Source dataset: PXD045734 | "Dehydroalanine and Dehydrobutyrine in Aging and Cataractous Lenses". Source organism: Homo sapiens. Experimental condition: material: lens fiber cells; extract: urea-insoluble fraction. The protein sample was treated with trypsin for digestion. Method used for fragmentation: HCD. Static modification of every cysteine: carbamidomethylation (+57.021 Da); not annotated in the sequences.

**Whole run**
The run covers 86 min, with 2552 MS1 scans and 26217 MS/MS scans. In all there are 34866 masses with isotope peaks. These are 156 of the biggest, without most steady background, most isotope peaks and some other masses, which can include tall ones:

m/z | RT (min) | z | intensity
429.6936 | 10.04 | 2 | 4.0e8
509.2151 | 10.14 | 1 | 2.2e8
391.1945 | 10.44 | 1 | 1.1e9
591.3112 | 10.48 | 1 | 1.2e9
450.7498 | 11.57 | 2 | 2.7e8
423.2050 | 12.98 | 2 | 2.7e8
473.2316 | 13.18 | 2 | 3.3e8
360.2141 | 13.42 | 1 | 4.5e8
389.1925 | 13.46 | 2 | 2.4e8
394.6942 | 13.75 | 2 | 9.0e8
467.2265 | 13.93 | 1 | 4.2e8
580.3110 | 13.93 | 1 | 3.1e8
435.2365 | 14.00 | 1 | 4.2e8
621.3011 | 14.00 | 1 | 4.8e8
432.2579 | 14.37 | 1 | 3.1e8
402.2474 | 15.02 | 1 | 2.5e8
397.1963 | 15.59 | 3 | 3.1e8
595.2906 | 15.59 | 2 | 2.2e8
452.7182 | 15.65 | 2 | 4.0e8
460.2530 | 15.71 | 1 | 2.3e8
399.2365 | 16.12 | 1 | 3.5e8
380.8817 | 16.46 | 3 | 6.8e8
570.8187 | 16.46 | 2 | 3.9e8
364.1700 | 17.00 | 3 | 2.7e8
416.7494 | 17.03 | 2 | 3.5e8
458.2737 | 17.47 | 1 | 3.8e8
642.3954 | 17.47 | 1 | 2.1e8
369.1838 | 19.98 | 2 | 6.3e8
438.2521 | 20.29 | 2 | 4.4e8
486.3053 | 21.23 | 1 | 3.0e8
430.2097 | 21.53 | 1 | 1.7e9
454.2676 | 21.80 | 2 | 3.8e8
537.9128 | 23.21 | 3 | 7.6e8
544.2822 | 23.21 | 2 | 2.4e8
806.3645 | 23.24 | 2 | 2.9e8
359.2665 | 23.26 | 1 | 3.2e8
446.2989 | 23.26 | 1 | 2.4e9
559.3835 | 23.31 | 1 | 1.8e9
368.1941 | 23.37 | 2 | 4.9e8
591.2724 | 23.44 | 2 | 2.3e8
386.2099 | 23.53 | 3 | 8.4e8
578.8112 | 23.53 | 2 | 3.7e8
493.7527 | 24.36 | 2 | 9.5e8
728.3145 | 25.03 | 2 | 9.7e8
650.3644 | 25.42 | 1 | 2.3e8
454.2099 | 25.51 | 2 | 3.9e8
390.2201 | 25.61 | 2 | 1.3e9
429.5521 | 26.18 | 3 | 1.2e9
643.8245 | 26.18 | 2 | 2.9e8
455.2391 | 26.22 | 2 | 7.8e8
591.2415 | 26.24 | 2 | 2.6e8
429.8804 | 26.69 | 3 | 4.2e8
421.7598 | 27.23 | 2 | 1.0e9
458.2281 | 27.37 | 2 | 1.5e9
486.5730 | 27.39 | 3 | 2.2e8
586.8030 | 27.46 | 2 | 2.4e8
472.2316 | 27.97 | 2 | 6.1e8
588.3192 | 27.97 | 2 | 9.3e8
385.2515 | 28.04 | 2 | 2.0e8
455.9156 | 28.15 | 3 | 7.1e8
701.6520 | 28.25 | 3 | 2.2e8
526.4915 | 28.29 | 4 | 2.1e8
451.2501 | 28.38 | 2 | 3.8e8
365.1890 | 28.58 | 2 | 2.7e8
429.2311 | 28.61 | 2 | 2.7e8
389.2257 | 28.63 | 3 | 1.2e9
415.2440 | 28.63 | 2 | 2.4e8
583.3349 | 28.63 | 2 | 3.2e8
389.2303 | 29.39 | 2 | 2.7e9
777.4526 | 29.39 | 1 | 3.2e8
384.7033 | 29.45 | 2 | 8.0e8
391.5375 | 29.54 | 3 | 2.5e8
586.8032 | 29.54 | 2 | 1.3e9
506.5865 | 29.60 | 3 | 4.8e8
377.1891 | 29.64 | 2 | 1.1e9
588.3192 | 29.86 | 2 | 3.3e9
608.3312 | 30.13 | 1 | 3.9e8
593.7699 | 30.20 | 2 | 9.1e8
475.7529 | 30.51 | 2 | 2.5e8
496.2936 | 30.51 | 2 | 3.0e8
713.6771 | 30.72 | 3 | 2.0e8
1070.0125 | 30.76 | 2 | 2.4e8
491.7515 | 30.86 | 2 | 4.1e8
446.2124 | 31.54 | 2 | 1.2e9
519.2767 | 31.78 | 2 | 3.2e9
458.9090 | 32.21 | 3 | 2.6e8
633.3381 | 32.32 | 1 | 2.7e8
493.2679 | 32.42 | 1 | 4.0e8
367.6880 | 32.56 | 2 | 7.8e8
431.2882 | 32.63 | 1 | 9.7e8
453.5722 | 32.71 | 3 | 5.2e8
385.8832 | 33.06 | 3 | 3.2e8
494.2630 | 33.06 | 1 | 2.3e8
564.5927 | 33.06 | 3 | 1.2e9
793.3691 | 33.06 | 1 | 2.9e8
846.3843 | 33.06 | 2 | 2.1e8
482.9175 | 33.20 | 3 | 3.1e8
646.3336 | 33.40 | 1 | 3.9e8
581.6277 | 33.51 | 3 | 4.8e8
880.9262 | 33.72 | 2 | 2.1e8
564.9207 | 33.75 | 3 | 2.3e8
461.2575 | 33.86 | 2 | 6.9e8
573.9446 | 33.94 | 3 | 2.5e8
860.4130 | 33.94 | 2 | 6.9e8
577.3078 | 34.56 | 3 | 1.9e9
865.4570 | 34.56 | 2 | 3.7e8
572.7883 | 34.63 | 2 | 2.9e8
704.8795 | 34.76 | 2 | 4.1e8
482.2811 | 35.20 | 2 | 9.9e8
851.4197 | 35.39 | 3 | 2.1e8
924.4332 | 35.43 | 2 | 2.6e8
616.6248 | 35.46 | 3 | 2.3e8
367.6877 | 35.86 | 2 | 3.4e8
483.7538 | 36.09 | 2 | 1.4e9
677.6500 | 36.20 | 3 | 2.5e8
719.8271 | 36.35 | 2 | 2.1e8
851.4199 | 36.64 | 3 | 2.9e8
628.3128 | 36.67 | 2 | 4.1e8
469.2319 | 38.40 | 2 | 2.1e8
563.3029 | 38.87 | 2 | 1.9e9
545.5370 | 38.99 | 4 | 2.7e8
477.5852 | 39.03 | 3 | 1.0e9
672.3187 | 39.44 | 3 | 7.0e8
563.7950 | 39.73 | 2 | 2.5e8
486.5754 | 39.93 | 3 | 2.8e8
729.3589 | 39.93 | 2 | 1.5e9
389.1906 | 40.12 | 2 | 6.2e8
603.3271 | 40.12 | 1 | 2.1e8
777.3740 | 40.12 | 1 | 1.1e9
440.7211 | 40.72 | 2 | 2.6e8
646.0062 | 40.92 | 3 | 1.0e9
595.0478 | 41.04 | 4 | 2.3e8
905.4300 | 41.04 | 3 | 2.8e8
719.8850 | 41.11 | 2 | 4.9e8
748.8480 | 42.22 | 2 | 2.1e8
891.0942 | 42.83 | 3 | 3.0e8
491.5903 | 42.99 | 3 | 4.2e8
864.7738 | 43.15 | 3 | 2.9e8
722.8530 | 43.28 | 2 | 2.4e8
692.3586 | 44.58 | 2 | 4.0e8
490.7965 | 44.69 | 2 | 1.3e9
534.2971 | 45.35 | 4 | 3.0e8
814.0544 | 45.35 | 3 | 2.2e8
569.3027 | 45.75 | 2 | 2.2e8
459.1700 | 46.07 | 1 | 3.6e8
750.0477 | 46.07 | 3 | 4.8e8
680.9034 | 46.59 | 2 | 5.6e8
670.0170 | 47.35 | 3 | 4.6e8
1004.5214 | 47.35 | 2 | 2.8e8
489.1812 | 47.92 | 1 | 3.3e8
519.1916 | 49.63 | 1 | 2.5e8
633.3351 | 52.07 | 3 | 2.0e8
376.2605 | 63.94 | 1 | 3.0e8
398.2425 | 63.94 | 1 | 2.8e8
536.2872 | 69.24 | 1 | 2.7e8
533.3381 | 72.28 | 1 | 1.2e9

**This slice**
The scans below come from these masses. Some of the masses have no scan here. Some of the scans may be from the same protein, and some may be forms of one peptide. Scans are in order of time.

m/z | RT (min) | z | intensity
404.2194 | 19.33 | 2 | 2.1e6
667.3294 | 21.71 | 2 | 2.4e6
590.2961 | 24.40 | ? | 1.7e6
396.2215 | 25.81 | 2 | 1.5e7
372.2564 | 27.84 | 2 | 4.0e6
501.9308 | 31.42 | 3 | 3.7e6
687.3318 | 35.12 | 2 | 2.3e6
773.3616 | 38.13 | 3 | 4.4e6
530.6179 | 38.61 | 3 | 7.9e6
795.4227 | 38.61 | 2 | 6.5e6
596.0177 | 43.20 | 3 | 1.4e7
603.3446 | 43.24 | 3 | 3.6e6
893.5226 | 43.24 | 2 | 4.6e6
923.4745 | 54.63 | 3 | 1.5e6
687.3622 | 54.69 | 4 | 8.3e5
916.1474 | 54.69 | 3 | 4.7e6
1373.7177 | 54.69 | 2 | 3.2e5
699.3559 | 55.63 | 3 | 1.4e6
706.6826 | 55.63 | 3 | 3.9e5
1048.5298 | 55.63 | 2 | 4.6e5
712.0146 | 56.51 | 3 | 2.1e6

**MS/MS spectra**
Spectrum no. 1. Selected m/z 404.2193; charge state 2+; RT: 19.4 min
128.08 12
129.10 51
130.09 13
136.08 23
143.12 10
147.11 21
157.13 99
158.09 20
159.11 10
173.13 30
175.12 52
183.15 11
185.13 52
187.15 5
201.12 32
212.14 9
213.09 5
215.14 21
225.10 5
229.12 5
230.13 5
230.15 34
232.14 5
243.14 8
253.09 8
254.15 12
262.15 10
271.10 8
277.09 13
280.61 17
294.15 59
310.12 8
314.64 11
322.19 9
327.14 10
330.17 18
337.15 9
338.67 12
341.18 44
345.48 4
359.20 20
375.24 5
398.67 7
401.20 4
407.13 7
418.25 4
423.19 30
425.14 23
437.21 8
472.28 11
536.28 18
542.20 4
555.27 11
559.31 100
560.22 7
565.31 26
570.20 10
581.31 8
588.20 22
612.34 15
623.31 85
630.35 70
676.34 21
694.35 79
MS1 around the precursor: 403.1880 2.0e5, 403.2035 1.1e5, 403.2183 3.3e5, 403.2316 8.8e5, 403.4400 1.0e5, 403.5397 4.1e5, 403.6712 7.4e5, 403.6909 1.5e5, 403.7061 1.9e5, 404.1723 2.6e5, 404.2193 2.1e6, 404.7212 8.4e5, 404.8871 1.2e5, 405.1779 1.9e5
Peaks accounted for: [(147.11, "y1"), (294.15, "y2"), (423.19, "y3"), (536.28, "y4"), (623.31, "y5"), (694.35, "y6"), (185.13, "b2"), (129.10, "y1-H2O"), (130.09, "y1-NH3"), (230.15, "y2-CH4SO"), (359.20, "y3-CH4SO"), (472.28, "y4-CH4SO"), (559.31, "y5-CH4SO"), (630.35, "y6-CH4SO"), (676.34, "y6-H2O"), (338.67, "y6-H2O^2"), (254.15, "b3-H2O"), (157.13, "a2"), (330.17, "internal SIE"), (401.20, "internal ASIE")]
Possible identities: {"LASIEM[+15.9949]K": "99%"}

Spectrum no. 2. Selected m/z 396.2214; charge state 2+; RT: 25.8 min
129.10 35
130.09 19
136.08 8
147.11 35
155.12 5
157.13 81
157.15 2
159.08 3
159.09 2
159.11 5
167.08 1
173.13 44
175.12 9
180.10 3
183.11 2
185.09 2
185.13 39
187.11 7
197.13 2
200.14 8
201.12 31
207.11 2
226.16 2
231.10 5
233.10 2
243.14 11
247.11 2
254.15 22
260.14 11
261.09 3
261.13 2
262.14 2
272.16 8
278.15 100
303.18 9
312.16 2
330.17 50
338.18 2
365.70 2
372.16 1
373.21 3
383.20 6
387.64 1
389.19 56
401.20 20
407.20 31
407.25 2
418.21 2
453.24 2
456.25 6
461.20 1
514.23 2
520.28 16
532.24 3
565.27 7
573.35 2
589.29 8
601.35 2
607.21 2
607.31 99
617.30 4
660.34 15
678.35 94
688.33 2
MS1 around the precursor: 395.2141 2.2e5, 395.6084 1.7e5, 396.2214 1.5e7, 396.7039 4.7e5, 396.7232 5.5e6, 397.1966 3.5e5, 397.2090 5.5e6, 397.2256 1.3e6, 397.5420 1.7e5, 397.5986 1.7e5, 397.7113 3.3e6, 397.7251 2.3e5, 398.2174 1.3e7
Relative to scan 1, this peptide measures about 16.00 Da lighter. The peaks in common include scan 1's b2 and y1. Moved by the same mass: that scan's y2 to 278.15, y3 to 407.20, y4 to 520.28, y5 to 607.31, y6 to 678.35.
Peaks accounted for: [(147.11, "y1"), (278.15, "y2"), (407.20, "y3"), (520.28, "y4"), (607.31, "y5"), (678.35, "y6"), (185.13, "b2"), (272.16, "b3"), (129.10, "y1-H2O"), (130.09, "y1-NH3"), (260.14, "y2-H2O"), (261.13, "y2-NH3"), (389.19, "y3-H2O"), (660.34, "y6-H2O"), (254.15, "b3-H2O"), (157.13, "a2"), (159.08, "internal AS"), (173.13, "internal SI-CO"), (183.11, "internal SI-H2O"), (201.12, "internal SI"), (233.10, "internal EM-CO"), (243.14, "internal IE"), (261.09, "internal EM"), (312.16, "internal SIE-H2O"), (330.17, "internal SIE"), (401.20, "internal ASIE")]
Possible identities: {"LASIEMK": "99%"}

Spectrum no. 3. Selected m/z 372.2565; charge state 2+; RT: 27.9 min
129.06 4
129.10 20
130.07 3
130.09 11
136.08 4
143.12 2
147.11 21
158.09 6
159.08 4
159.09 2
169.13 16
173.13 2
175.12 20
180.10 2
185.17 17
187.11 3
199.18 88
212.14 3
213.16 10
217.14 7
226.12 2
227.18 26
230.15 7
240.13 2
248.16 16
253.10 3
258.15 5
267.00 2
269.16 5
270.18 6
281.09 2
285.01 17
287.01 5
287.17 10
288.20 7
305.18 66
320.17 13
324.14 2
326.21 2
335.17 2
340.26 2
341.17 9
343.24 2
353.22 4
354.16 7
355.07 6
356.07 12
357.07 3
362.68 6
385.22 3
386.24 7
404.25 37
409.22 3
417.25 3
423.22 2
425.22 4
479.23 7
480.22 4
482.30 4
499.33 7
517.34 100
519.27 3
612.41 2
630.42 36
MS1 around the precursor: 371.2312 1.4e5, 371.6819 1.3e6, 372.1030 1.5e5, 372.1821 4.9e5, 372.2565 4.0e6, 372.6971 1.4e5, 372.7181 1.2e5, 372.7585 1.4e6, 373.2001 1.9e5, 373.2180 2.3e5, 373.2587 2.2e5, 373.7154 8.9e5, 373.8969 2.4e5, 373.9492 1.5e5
Peaks accounted for: [(147.11, "y1"), (248.16, "y2"), (305.18, "y3"), (404.25, "y4"), (517.34, "y5"), (630.42, "y6"), (227.18, "b2"), (340.26, "b3"), (129.10, "y1-H2O"), (130.09, "y1-NH3"), (230.15, "y2-H2O"), (287.17, "y3-H2O"), (386.24, "y4-H2O"), (499.33, "y5-H2O"), (612.41, "y6-H2O"), (199.18, "a2"), (159.08, "internal GT"), (185.17, "internal LV-CO"), (213.16, "internal LV"), (240.13, "internal VGT-H2O"), (258.15, "internal VGT"), (270.18, "internal LVG")]
Possible identities: {"IILVGTK": "50%", "ILLVGTK": "50%"}
Mass alone cannot separate the I and L versions.

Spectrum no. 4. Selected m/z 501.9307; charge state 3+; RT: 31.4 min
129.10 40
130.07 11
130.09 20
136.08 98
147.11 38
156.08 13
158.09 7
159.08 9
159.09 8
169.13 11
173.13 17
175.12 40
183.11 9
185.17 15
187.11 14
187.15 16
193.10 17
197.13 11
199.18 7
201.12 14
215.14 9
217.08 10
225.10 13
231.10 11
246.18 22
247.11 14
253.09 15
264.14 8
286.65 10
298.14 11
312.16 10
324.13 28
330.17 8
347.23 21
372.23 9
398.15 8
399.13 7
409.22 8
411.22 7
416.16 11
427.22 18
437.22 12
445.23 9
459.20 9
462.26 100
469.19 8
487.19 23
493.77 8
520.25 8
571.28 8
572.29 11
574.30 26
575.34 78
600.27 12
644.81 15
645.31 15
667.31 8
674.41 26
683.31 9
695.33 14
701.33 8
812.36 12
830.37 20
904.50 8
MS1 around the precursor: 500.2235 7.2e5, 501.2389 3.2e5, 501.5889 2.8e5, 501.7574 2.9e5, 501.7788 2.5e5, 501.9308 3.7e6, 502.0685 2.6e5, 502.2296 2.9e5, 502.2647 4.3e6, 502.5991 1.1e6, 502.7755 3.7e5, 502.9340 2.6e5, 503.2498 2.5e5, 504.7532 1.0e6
Peaks accounted for: [(147.11, "y1"), (246.18, "y2"), (347.23, "y3"), (462.26, "y4"), (575.34, "y5"), (674.41, "y6"), (904.50, "y8"), (416.16, "b3"), (487.19, "b4"), (600.27, "b5"), (701.33, "b6"), (830.37, "b7"), (129.10, "y1-H2O"), (130.09, "y1-NH3"), (445.23, "y4-NH3"), (398.15, "b3-H2O"), (399.13, "b3-NH3"), (469.19, "b4-H2O"), (683.31, "b6-H2O"), (812.36, "b7-H2O"), (459.20, "a4"), (572.29, "a5"), (173.13, "internal TV-CO"), (183.11, "internal TV-H2O"), (187.15, "internal IT-CO"), (197.13, "internal IT-H2O"), (201.12, "internal TV"), (215.14, "internal IT"), (217.08, "internal N[+0.9840]T"), (225.10, "internal N[+0.9840]H-CO"), (231.10, "internal TE"), (253.09, "internal N[+0.9840]H"), (312.16, "internal TEV-H2O"), (324.13, "internal N[+0.9840]HA"), (330.17, "internal TEV"), (437.22, "internal N[+0.9840]HAI"), (136.08, "Y immonium")]
Possible identities: {"YN[+0.9840]HAITEVIN[+0.9840]TVK": "95%"}

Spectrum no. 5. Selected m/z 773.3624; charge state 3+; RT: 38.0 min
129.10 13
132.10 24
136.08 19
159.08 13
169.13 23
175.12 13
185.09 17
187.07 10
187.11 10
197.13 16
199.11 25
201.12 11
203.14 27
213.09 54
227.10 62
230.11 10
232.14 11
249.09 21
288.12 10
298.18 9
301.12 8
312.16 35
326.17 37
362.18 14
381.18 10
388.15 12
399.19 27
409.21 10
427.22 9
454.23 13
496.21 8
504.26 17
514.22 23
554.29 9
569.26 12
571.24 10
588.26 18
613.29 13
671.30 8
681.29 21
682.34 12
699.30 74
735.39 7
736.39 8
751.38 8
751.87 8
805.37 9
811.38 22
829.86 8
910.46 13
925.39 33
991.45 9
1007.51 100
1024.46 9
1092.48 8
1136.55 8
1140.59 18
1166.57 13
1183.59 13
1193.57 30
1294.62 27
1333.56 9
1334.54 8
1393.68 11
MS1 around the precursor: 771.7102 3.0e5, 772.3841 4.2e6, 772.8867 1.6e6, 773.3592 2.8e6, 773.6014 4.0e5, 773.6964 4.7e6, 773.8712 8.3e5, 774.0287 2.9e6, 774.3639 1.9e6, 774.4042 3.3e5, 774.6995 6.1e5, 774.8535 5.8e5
Peaks accounted for: no assignments
Possible identities: unknown

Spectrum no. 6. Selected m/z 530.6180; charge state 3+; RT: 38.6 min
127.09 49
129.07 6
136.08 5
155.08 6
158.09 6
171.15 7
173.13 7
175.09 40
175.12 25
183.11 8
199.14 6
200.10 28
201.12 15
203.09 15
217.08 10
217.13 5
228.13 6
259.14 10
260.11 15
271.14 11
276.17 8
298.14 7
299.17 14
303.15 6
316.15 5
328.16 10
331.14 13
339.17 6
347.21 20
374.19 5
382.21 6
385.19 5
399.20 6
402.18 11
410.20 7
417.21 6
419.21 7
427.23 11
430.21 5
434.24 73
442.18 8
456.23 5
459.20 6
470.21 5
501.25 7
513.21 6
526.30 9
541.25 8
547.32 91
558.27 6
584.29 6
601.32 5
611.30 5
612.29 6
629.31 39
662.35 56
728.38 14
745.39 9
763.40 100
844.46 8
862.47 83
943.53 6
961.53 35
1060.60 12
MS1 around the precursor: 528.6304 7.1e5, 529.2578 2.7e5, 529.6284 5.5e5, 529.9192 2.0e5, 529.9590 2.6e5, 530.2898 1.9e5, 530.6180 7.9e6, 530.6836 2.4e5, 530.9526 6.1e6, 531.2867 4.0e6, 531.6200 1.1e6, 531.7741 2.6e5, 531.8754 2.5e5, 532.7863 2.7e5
Peaks accounted for: [(175.12, "y1"), (276.17, "y2"), (347.21, "y3"), (434.24, "y4"), (547.32, "y5"), (662.35, "y6"), (763.40, "y7"), (862.47, "y8"), (961.53, "y9"), (1060.60, "y10"), (203.09, "b2"), (260.11, "b3"), (331.14, "b4"), (402.18, "b5"), (629.31, "b7"), (728.38, "b8"), (158.09, "y1-NH3"), (259.14, "y2-NH3"), (417.21, "y4-NH3"), (745.39, "y7-H2O"), (844.46, "y8-H2O"), (943.53, "y9-H2O"), (611.30, "b7-H2O"), (612.29, "b7-NH3"), (175.09, "a2"), (303.15, "a4"), (374.19, "a5"), (601.32, "a7"), (129.07, "internal GA"), (171.15, "internal VV-CO"), (173.13, "internal VT-CO"), (183.11, "internal VT-H2O"), (199.14, "internal VV"), (200.10, "internal AQ"), (201.12, "internal VT"), (217.08, "internal TD"), (228.13, "internal QV"), (271.14, "internal AAQ"), (298.14, "internal VTD-H2O"), (299.17, "internal AQV"), (316.15, "internal VTD"), (328.16, "internal GAAQ")]
Possible identities: {"AMGAAQVVVTDLSATR": "99%"}

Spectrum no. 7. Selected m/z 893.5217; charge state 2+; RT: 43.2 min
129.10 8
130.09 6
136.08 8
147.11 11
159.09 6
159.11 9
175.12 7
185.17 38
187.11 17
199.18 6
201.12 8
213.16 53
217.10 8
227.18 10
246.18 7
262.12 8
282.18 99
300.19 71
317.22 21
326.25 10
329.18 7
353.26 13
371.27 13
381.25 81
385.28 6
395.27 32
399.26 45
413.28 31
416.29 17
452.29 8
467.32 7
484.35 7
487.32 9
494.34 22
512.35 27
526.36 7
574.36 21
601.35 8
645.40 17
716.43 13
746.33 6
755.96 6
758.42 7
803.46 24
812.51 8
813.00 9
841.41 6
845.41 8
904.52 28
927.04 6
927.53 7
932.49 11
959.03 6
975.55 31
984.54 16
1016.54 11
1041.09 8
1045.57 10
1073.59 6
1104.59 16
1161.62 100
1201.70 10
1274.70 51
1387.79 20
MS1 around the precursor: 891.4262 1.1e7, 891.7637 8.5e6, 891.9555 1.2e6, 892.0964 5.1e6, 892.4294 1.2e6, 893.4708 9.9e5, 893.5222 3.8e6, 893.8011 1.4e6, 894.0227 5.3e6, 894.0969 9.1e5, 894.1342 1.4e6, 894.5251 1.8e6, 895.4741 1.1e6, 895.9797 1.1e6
Peaks accounted for: [(147.11, "y1"), (246.18, "y2"), (317.22, "y3"), (416.29, "y4"), (487.32, "y5"), (574.36, "y6"), (645.40, "y7"), (716.43, "y8"), (803.46, "y9"), (904.52, "y10"), (975.55, "y11"), (1104.59, "y12"), (1161.62, "y13"), (1274.70, "y14"), (1387.79, "y15"), (213.16, "b2"), (300.19, "b3"), (399.26, "b4"), (512.35, "b5"), (129.10, "y1-H2O"), (130.09, "y1-NH3"), (282.18, "b3-H2O"), (381.25, "b4-H2O"), (494.34, "b5-H2O"), (185.17, "a2"), (371.27, "a4"), (484.35, "a5"), (159.11, "internal SV-CO"), (187.11, "internal SV"), (199.18, "internal IL-CO"), (201.12, "internal IS"), (227.18, "internal IL"), (326.25, "internal VIL"), (329.18, "internal ASAV"), (413.28, "internal ISVI")]
Possible identities: {"VISVILGEATSAASAVAVK": "99%"}

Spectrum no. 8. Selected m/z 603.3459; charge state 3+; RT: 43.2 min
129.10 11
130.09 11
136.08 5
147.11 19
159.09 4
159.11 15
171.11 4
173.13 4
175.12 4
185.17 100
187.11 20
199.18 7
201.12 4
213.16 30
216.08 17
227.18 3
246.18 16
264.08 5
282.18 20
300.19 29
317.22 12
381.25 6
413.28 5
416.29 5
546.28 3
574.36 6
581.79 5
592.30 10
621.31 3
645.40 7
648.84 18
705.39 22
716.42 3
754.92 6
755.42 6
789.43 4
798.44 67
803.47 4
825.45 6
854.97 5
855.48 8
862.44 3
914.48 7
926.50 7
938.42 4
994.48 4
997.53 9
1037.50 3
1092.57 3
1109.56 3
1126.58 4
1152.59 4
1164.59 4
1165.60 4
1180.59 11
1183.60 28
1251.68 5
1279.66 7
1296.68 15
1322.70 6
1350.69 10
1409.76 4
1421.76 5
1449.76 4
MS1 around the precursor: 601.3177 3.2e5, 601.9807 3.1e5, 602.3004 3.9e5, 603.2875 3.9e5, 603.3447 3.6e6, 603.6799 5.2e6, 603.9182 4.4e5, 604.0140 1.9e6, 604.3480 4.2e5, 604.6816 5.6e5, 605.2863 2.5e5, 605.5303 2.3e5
Peaks accounted for: no assignments
Possible identities: no reliable match

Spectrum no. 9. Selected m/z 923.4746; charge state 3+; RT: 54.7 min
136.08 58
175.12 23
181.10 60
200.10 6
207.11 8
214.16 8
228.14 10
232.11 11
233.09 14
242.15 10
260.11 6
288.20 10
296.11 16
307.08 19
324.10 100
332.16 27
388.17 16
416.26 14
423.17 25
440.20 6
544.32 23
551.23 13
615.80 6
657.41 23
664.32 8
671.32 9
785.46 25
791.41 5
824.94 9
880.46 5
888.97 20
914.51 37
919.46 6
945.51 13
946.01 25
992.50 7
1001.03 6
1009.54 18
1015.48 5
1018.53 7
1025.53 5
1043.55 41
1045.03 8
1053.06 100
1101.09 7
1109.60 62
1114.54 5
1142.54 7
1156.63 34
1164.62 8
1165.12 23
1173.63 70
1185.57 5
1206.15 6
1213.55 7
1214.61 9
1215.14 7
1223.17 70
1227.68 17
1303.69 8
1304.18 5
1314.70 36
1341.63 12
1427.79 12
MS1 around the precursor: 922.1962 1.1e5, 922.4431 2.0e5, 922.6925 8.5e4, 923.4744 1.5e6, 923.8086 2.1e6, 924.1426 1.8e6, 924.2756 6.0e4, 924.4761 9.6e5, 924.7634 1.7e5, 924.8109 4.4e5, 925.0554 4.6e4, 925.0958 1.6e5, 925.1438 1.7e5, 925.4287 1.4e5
Peaks accounted for: no assignments
Possible identities: no peptide assigned

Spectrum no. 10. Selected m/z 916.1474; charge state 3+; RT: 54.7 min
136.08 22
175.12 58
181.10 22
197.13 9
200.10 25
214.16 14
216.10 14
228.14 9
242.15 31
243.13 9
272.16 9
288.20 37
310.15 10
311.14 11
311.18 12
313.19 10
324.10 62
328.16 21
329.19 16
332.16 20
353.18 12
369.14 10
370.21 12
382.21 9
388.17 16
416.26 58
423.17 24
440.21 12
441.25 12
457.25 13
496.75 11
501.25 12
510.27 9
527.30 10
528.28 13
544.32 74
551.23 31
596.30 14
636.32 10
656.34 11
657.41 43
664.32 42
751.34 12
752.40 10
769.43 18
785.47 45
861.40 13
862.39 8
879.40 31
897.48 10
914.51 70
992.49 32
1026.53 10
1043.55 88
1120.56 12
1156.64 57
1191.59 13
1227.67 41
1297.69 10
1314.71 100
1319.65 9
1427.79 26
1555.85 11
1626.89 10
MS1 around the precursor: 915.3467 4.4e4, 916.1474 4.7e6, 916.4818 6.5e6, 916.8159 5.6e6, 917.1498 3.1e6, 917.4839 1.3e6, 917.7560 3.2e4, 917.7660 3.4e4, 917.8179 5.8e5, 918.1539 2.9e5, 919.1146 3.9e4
Peaks accounted for: [(175.12, "y1"), (288.20, "y2"), (416.26, "y3"), (544.32, "y4"), (657.41, "y5"), (785.47, "y6"), (914.51, "y7"), (1043.55, "y8"), (1156.64, "y9"), (1227.67, "y10"), (1314.71, "y11"), (1427.79, "y12"), (1555.85, "y13"), (1626.89, "y14"), (324.10, "b2"), (423.17, "b3"), (551.23, "b4"), (664.32, "b5"), (879.40, "b7"), (992.49, "b8"), (1120.56, "b9"), (1191.59, "b10"), (1319.65, "b11"), (527.30, "y4-NH3"), (897.48, "y7-NH3"), (1026.53, "y8-NH3"), (1297.69, "y11-NH3"), (769.43, "y13-H2O^2"), (861.40, "b7-H2O"), (862.39, "b7-NH3"), (636.32, "a5"), (200.10, "internal QA"), (214.16, "internal QL-CO"), (216.10, "internal SQ"), (228.14, "internal VQ"), (242.15, "internal QL"), (243.13, "internal LE"), (272.16, "internal ISA"), (311.18, "internal QLS-H2O"), (313.19, "internal IQA"), (328.16, "internal QAQ"), (329.19, "internal QLS"), (370.21, "internal QIQ"), (388.17, "internal CVQ"), (441.25, "internal QIQA"), (501.25, "internal CVQL"), (136.08, "Y immonium")]
Possible identities: {"YCVQLSQIQAQISALEEQLQQIR": "99%"}

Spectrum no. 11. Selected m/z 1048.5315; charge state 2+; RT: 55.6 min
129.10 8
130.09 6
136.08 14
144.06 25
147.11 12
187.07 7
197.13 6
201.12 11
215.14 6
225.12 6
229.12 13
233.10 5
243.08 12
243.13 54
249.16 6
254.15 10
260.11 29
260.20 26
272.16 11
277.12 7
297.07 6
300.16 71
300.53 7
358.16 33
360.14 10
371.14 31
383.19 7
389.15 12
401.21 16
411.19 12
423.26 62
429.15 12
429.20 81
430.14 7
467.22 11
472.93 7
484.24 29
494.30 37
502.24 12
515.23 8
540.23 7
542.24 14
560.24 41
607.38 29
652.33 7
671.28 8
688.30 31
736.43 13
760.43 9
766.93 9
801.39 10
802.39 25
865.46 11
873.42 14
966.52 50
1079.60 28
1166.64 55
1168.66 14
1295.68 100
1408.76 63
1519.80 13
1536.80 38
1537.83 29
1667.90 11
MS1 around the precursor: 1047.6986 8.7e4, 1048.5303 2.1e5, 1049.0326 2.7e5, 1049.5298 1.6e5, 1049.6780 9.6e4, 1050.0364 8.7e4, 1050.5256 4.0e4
Peaks accounted for: [(147.11, "y1"), (260.20, "y2"), (423.26, "y3"), (494.30, "y4"), (607.38, "y5"), (736.43, "y6"), (865.46, "y7"), (966.52, "y8"), (1079.60, "y9"), (1166.64, "y10"), (1295.68, "y11"), (1408.76, "y12"), (1536.80, "y13"), (187.07, "b2"), (300.16, "b3"), (429.20, "b4"), (560.24, "b5"), (688.30, "b6"), (129.10, "y1-H2O"), (130.09, "y1-NH3"), (1519.80, "y13-NH3"), (411.19, "b4-H2O"), (272.16, "a3"), (401.21, "a4"), (197.13, "internal LT-H2O"), (201.12, "internal SL"), (215.14, "internal LT"), (225.12, "internal LE-H2O"), (229.12, "internal DL"), (243.13, "internal LE"), (260.11, "internal MQ"), (358.16, "internal DLE"), (360.14, "internal TEE"), (371.14, "internal EMQ-H2O"), (389.15, "internal EMQ"), (502.24, "internal LEMQ"), (136.08, "Y immonium")]
Possible identities: {"ADLEMQIESLTEELAYLK": "99%"}

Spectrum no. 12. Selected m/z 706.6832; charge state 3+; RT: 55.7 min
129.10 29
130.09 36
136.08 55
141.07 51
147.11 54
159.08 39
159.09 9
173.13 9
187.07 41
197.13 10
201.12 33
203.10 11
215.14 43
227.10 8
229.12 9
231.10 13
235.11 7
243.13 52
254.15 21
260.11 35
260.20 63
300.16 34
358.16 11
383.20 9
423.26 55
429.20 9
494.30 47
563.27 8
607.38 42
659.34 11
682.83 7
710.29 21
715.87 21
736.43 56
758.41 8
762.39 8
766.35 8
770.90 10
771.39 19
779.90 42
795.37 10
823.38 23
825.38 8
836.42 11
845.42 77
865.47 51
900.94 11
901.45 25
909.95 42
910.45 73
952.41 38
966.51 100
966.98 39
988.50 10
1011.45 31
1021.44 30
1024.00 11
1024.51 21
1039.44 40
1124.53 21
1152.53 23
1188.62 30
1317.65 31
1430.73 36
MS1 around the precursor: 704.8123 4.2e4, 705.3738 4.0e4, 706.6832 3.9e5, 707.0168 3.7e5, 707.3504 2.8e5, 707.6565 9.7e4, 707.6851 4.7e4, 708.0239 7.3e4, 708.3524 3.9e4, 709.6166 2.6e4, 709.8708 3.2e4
Compared with scan 11, this peptide measures about 21.98 Da heavier. The peaks in common include scan 11's y1, y2, y3, y4, y5, y6, y7 and y8. Shifted by that mass: scan 11's y11 to 1317.65, y12 to 1430.73.
Peaks accounted for: [(147.11, "y1"), (260.20, "y2"), (423.26, "y3"), (494.30, "y4"), (607.38, "y5"), (736.43, "y6"), (865.47, "y7"), (966.51, "y8"), (1317.65, "y11"), (659.34, "y11^2"), (1430.73, "y12"), (715.87, "y12^2"), (779.90, "y13^2"), (845.42, "y14^2"), (909.95, "y15^2"), (1024.00, "y17^2"), (187.07, "b2"), (300.16, "b3"), (429.20, "b4"), (952.41, "b8"), (1039.44, "b9"), (1152.53, "b10"), (129.10, "y1-H2O"), (130.09, "y1-NH3"), (770.90, "y13-H2O^2"), (771.39, "y13-NH3^2"), (836.42, "y14-H2O^2"), (900.94, "y15-H2O^2"), (901.45, "y15-NH3^2"), (1021.44, "b9-H2O"), (159.08, "a2"), (1011.45, "a9"), (1124.53, "a10"), (173.13, "internal SL-CO"), (197.13, "internal LT-H2O"), (201.12, "internal SL"), (203.10, "internal TE-CO"), (215.14, "internal LT"), (229.12, "internal DL"), (231.10, "internal TE"), (235.11, "internal AY"), (243.13, "internal LE"), (260.11, "internal MQ"), (358.16, "internal DLE"), (136.08, "Y immonium"), (910.45, "y15^2 M+1"), (1024.51, "y17^2 M+1")]
Possible identities: {"ADLEMQIESLTEELAYLK, carrying a sodium ion in place of a proton (+21.982 Da) at an undetermined site": "90%"}

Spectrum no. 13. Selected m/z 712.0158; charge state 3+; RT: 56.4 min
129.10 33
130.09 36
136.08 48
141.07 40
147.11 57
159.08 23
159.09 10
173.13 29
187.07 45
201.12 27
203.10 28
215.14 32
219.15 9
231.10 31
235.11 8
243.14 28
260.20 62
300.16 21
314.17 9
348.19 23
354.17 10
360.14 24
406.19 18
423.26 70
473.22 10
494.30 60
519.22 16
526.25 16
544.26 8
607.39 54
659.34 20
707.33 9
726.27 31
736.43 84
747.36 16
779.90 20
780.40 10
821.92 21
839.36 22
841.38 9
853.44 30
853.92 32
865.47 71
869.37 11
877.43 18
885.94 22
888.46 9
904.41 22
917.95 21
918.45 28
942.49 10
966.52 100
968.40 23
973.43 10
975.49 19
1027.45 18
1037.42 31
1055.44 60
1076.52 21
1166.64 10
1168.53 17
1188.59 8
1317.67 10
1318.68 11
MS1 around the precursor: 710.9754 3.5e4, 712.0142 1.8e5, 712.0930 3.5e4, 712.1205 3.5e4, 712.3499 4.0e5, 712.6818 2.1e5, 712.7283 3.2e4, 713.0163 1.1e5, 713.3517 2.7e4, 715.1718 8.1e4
Compared with scan 12, the neutral mass is about 16.00 Da heavier. Shared peaks include scan 12's y4, y5, y6, y7, y8, y11, y11^2 and y13^2. Moved by the same mass, divided by the ion's charge: scan 12's b8 to 968.40, b9 to 1055.44, b10 to 1168.53, y14^2 to 853.44, y15^2 to 917.95.
Peaks accounted for: [(147.11, "y1"), (260.20, "y2"), (423.26, "y3"), (494.30, "y4"), (607.39, "y5"), (736.43, "y6"), (865.47, "y7"), (966.52, "y8"), (1166.64, "y10"), (1317.67, "y11"), (659.34, "y11^2"), (779.90, "y13^2"), (853.44, "y14^2"), (917.95, "y15^2"), (187.07, "b2"), (300.16, "b3"), (968.40, "b8"), (1055.44, "b9"), (1168.53, "b10"), (129.10, "y1-H2O"), (130.09, "y1-NH3"), (885.94, "y15-CH4SO^2"), (904.41, "b8-CH4SO"), (1037.42, "b9-H2O"), (159.08, "a2"), (173.13, "internal SL-CO"), (201.12, "internal SL"), (203.10, "internal TE-CO"), (215.14, "internal LT"), (231.10, "internal TE"), (235.11, "internal AY"), (243.14, "internal LE"), (314.17, "internal ELA"), (348.19, "internal LAY"), (360.14, "internal TEE"), (473.22, "internal LTEE"), (136.08, "Y immonium"), (918.45, "y15^2 M+1"), (1318.68, "y11 M+1")]
Possible identities: {"ADLEM[+15.9949]QIESLTEELAYLK + a sodium ion in place of a proton (+21.982 Da) (site open)": "90%"}

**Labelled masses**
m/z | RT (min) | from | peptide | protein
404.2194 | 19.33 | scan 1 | LASIEM[+15.9949]K | SMCO3
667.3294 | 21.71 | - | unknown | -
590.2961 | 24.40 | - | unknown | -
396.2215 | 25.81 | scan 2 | LASIEMK | SMCO3
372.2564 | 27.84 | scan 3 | IILVGTK (I or L uncertain) | RAC1 (or a close relative)
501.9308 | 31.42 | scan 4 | YN[+0.9840]HAITEVIN[+0.9840]TVK | SMCO3
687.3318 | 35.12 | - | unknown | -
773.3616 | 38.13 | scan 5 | unknown | -
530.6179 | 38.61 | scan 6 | AMGAAQVVVTDLSATR | SORD
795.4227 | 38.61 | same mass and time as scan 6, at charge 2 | AMGAAQVVVTDLSATR | SORD
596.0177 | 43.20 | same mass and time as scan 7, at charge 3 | VISVILGEATSAASAVAVK | SMCO3
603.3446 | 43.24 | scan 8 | unknown | -
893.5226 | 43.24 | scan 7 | VISVILGEATSAASAVAVK | SMCO3
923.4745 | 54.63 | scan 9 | unknown | -
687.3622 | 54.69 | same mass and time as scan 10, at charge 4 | YCVQLSQIQAQISALEEQLQQIR | KRT10 (or a close relative), a contaminant
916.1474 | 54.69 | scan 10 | YCVQLSQIQAQISALEEQLQQIR | KRT10 (or a close relative), a contaminant
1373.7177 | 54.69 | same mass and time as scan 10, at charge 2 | YCVQLSQIQAQISALEEQLQQIR | KRT10 (or a close relative), a contaminant
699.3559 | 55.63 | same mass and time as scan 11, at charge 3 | ADLEMQIESLTEELAYLK | KRT10 (or a close relative), a contaminant
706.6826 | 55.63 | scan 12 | ADLEMQIESLTEELAYLK plus a sodium ion in place of a proton (+21.982 Da), site not determined | KRT10 (or a close relative), a contaminant
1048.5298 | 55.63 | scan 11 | ADLEMQIESLTEELAYLK | KRT10 (or a close relative), a contaminant
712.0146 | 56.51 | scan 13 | ADLEM[+15.9949]QIESLTEELAYLK plus a sodium ion in place of a proton (+21.982 Da), site not determined | KRT10 (or a close relative), a contaminant

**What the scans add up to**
- Scans 1, 2, 4 and 7: 3 peptides of Single-pass membrane and coiled-coil domain-containing protein 3 (SMCO3, A2RU48). These scans cover residues 51-57, 116-134 and 209-221 of its 225 residues.
- Scans 10, 11, 12 and 13: 2 peptides of Keratin, type I cytoskeletal 10 (KRT10, P13645), a common contaminant. These scans cover residues 267-284 and 400-422 of its 584 residues.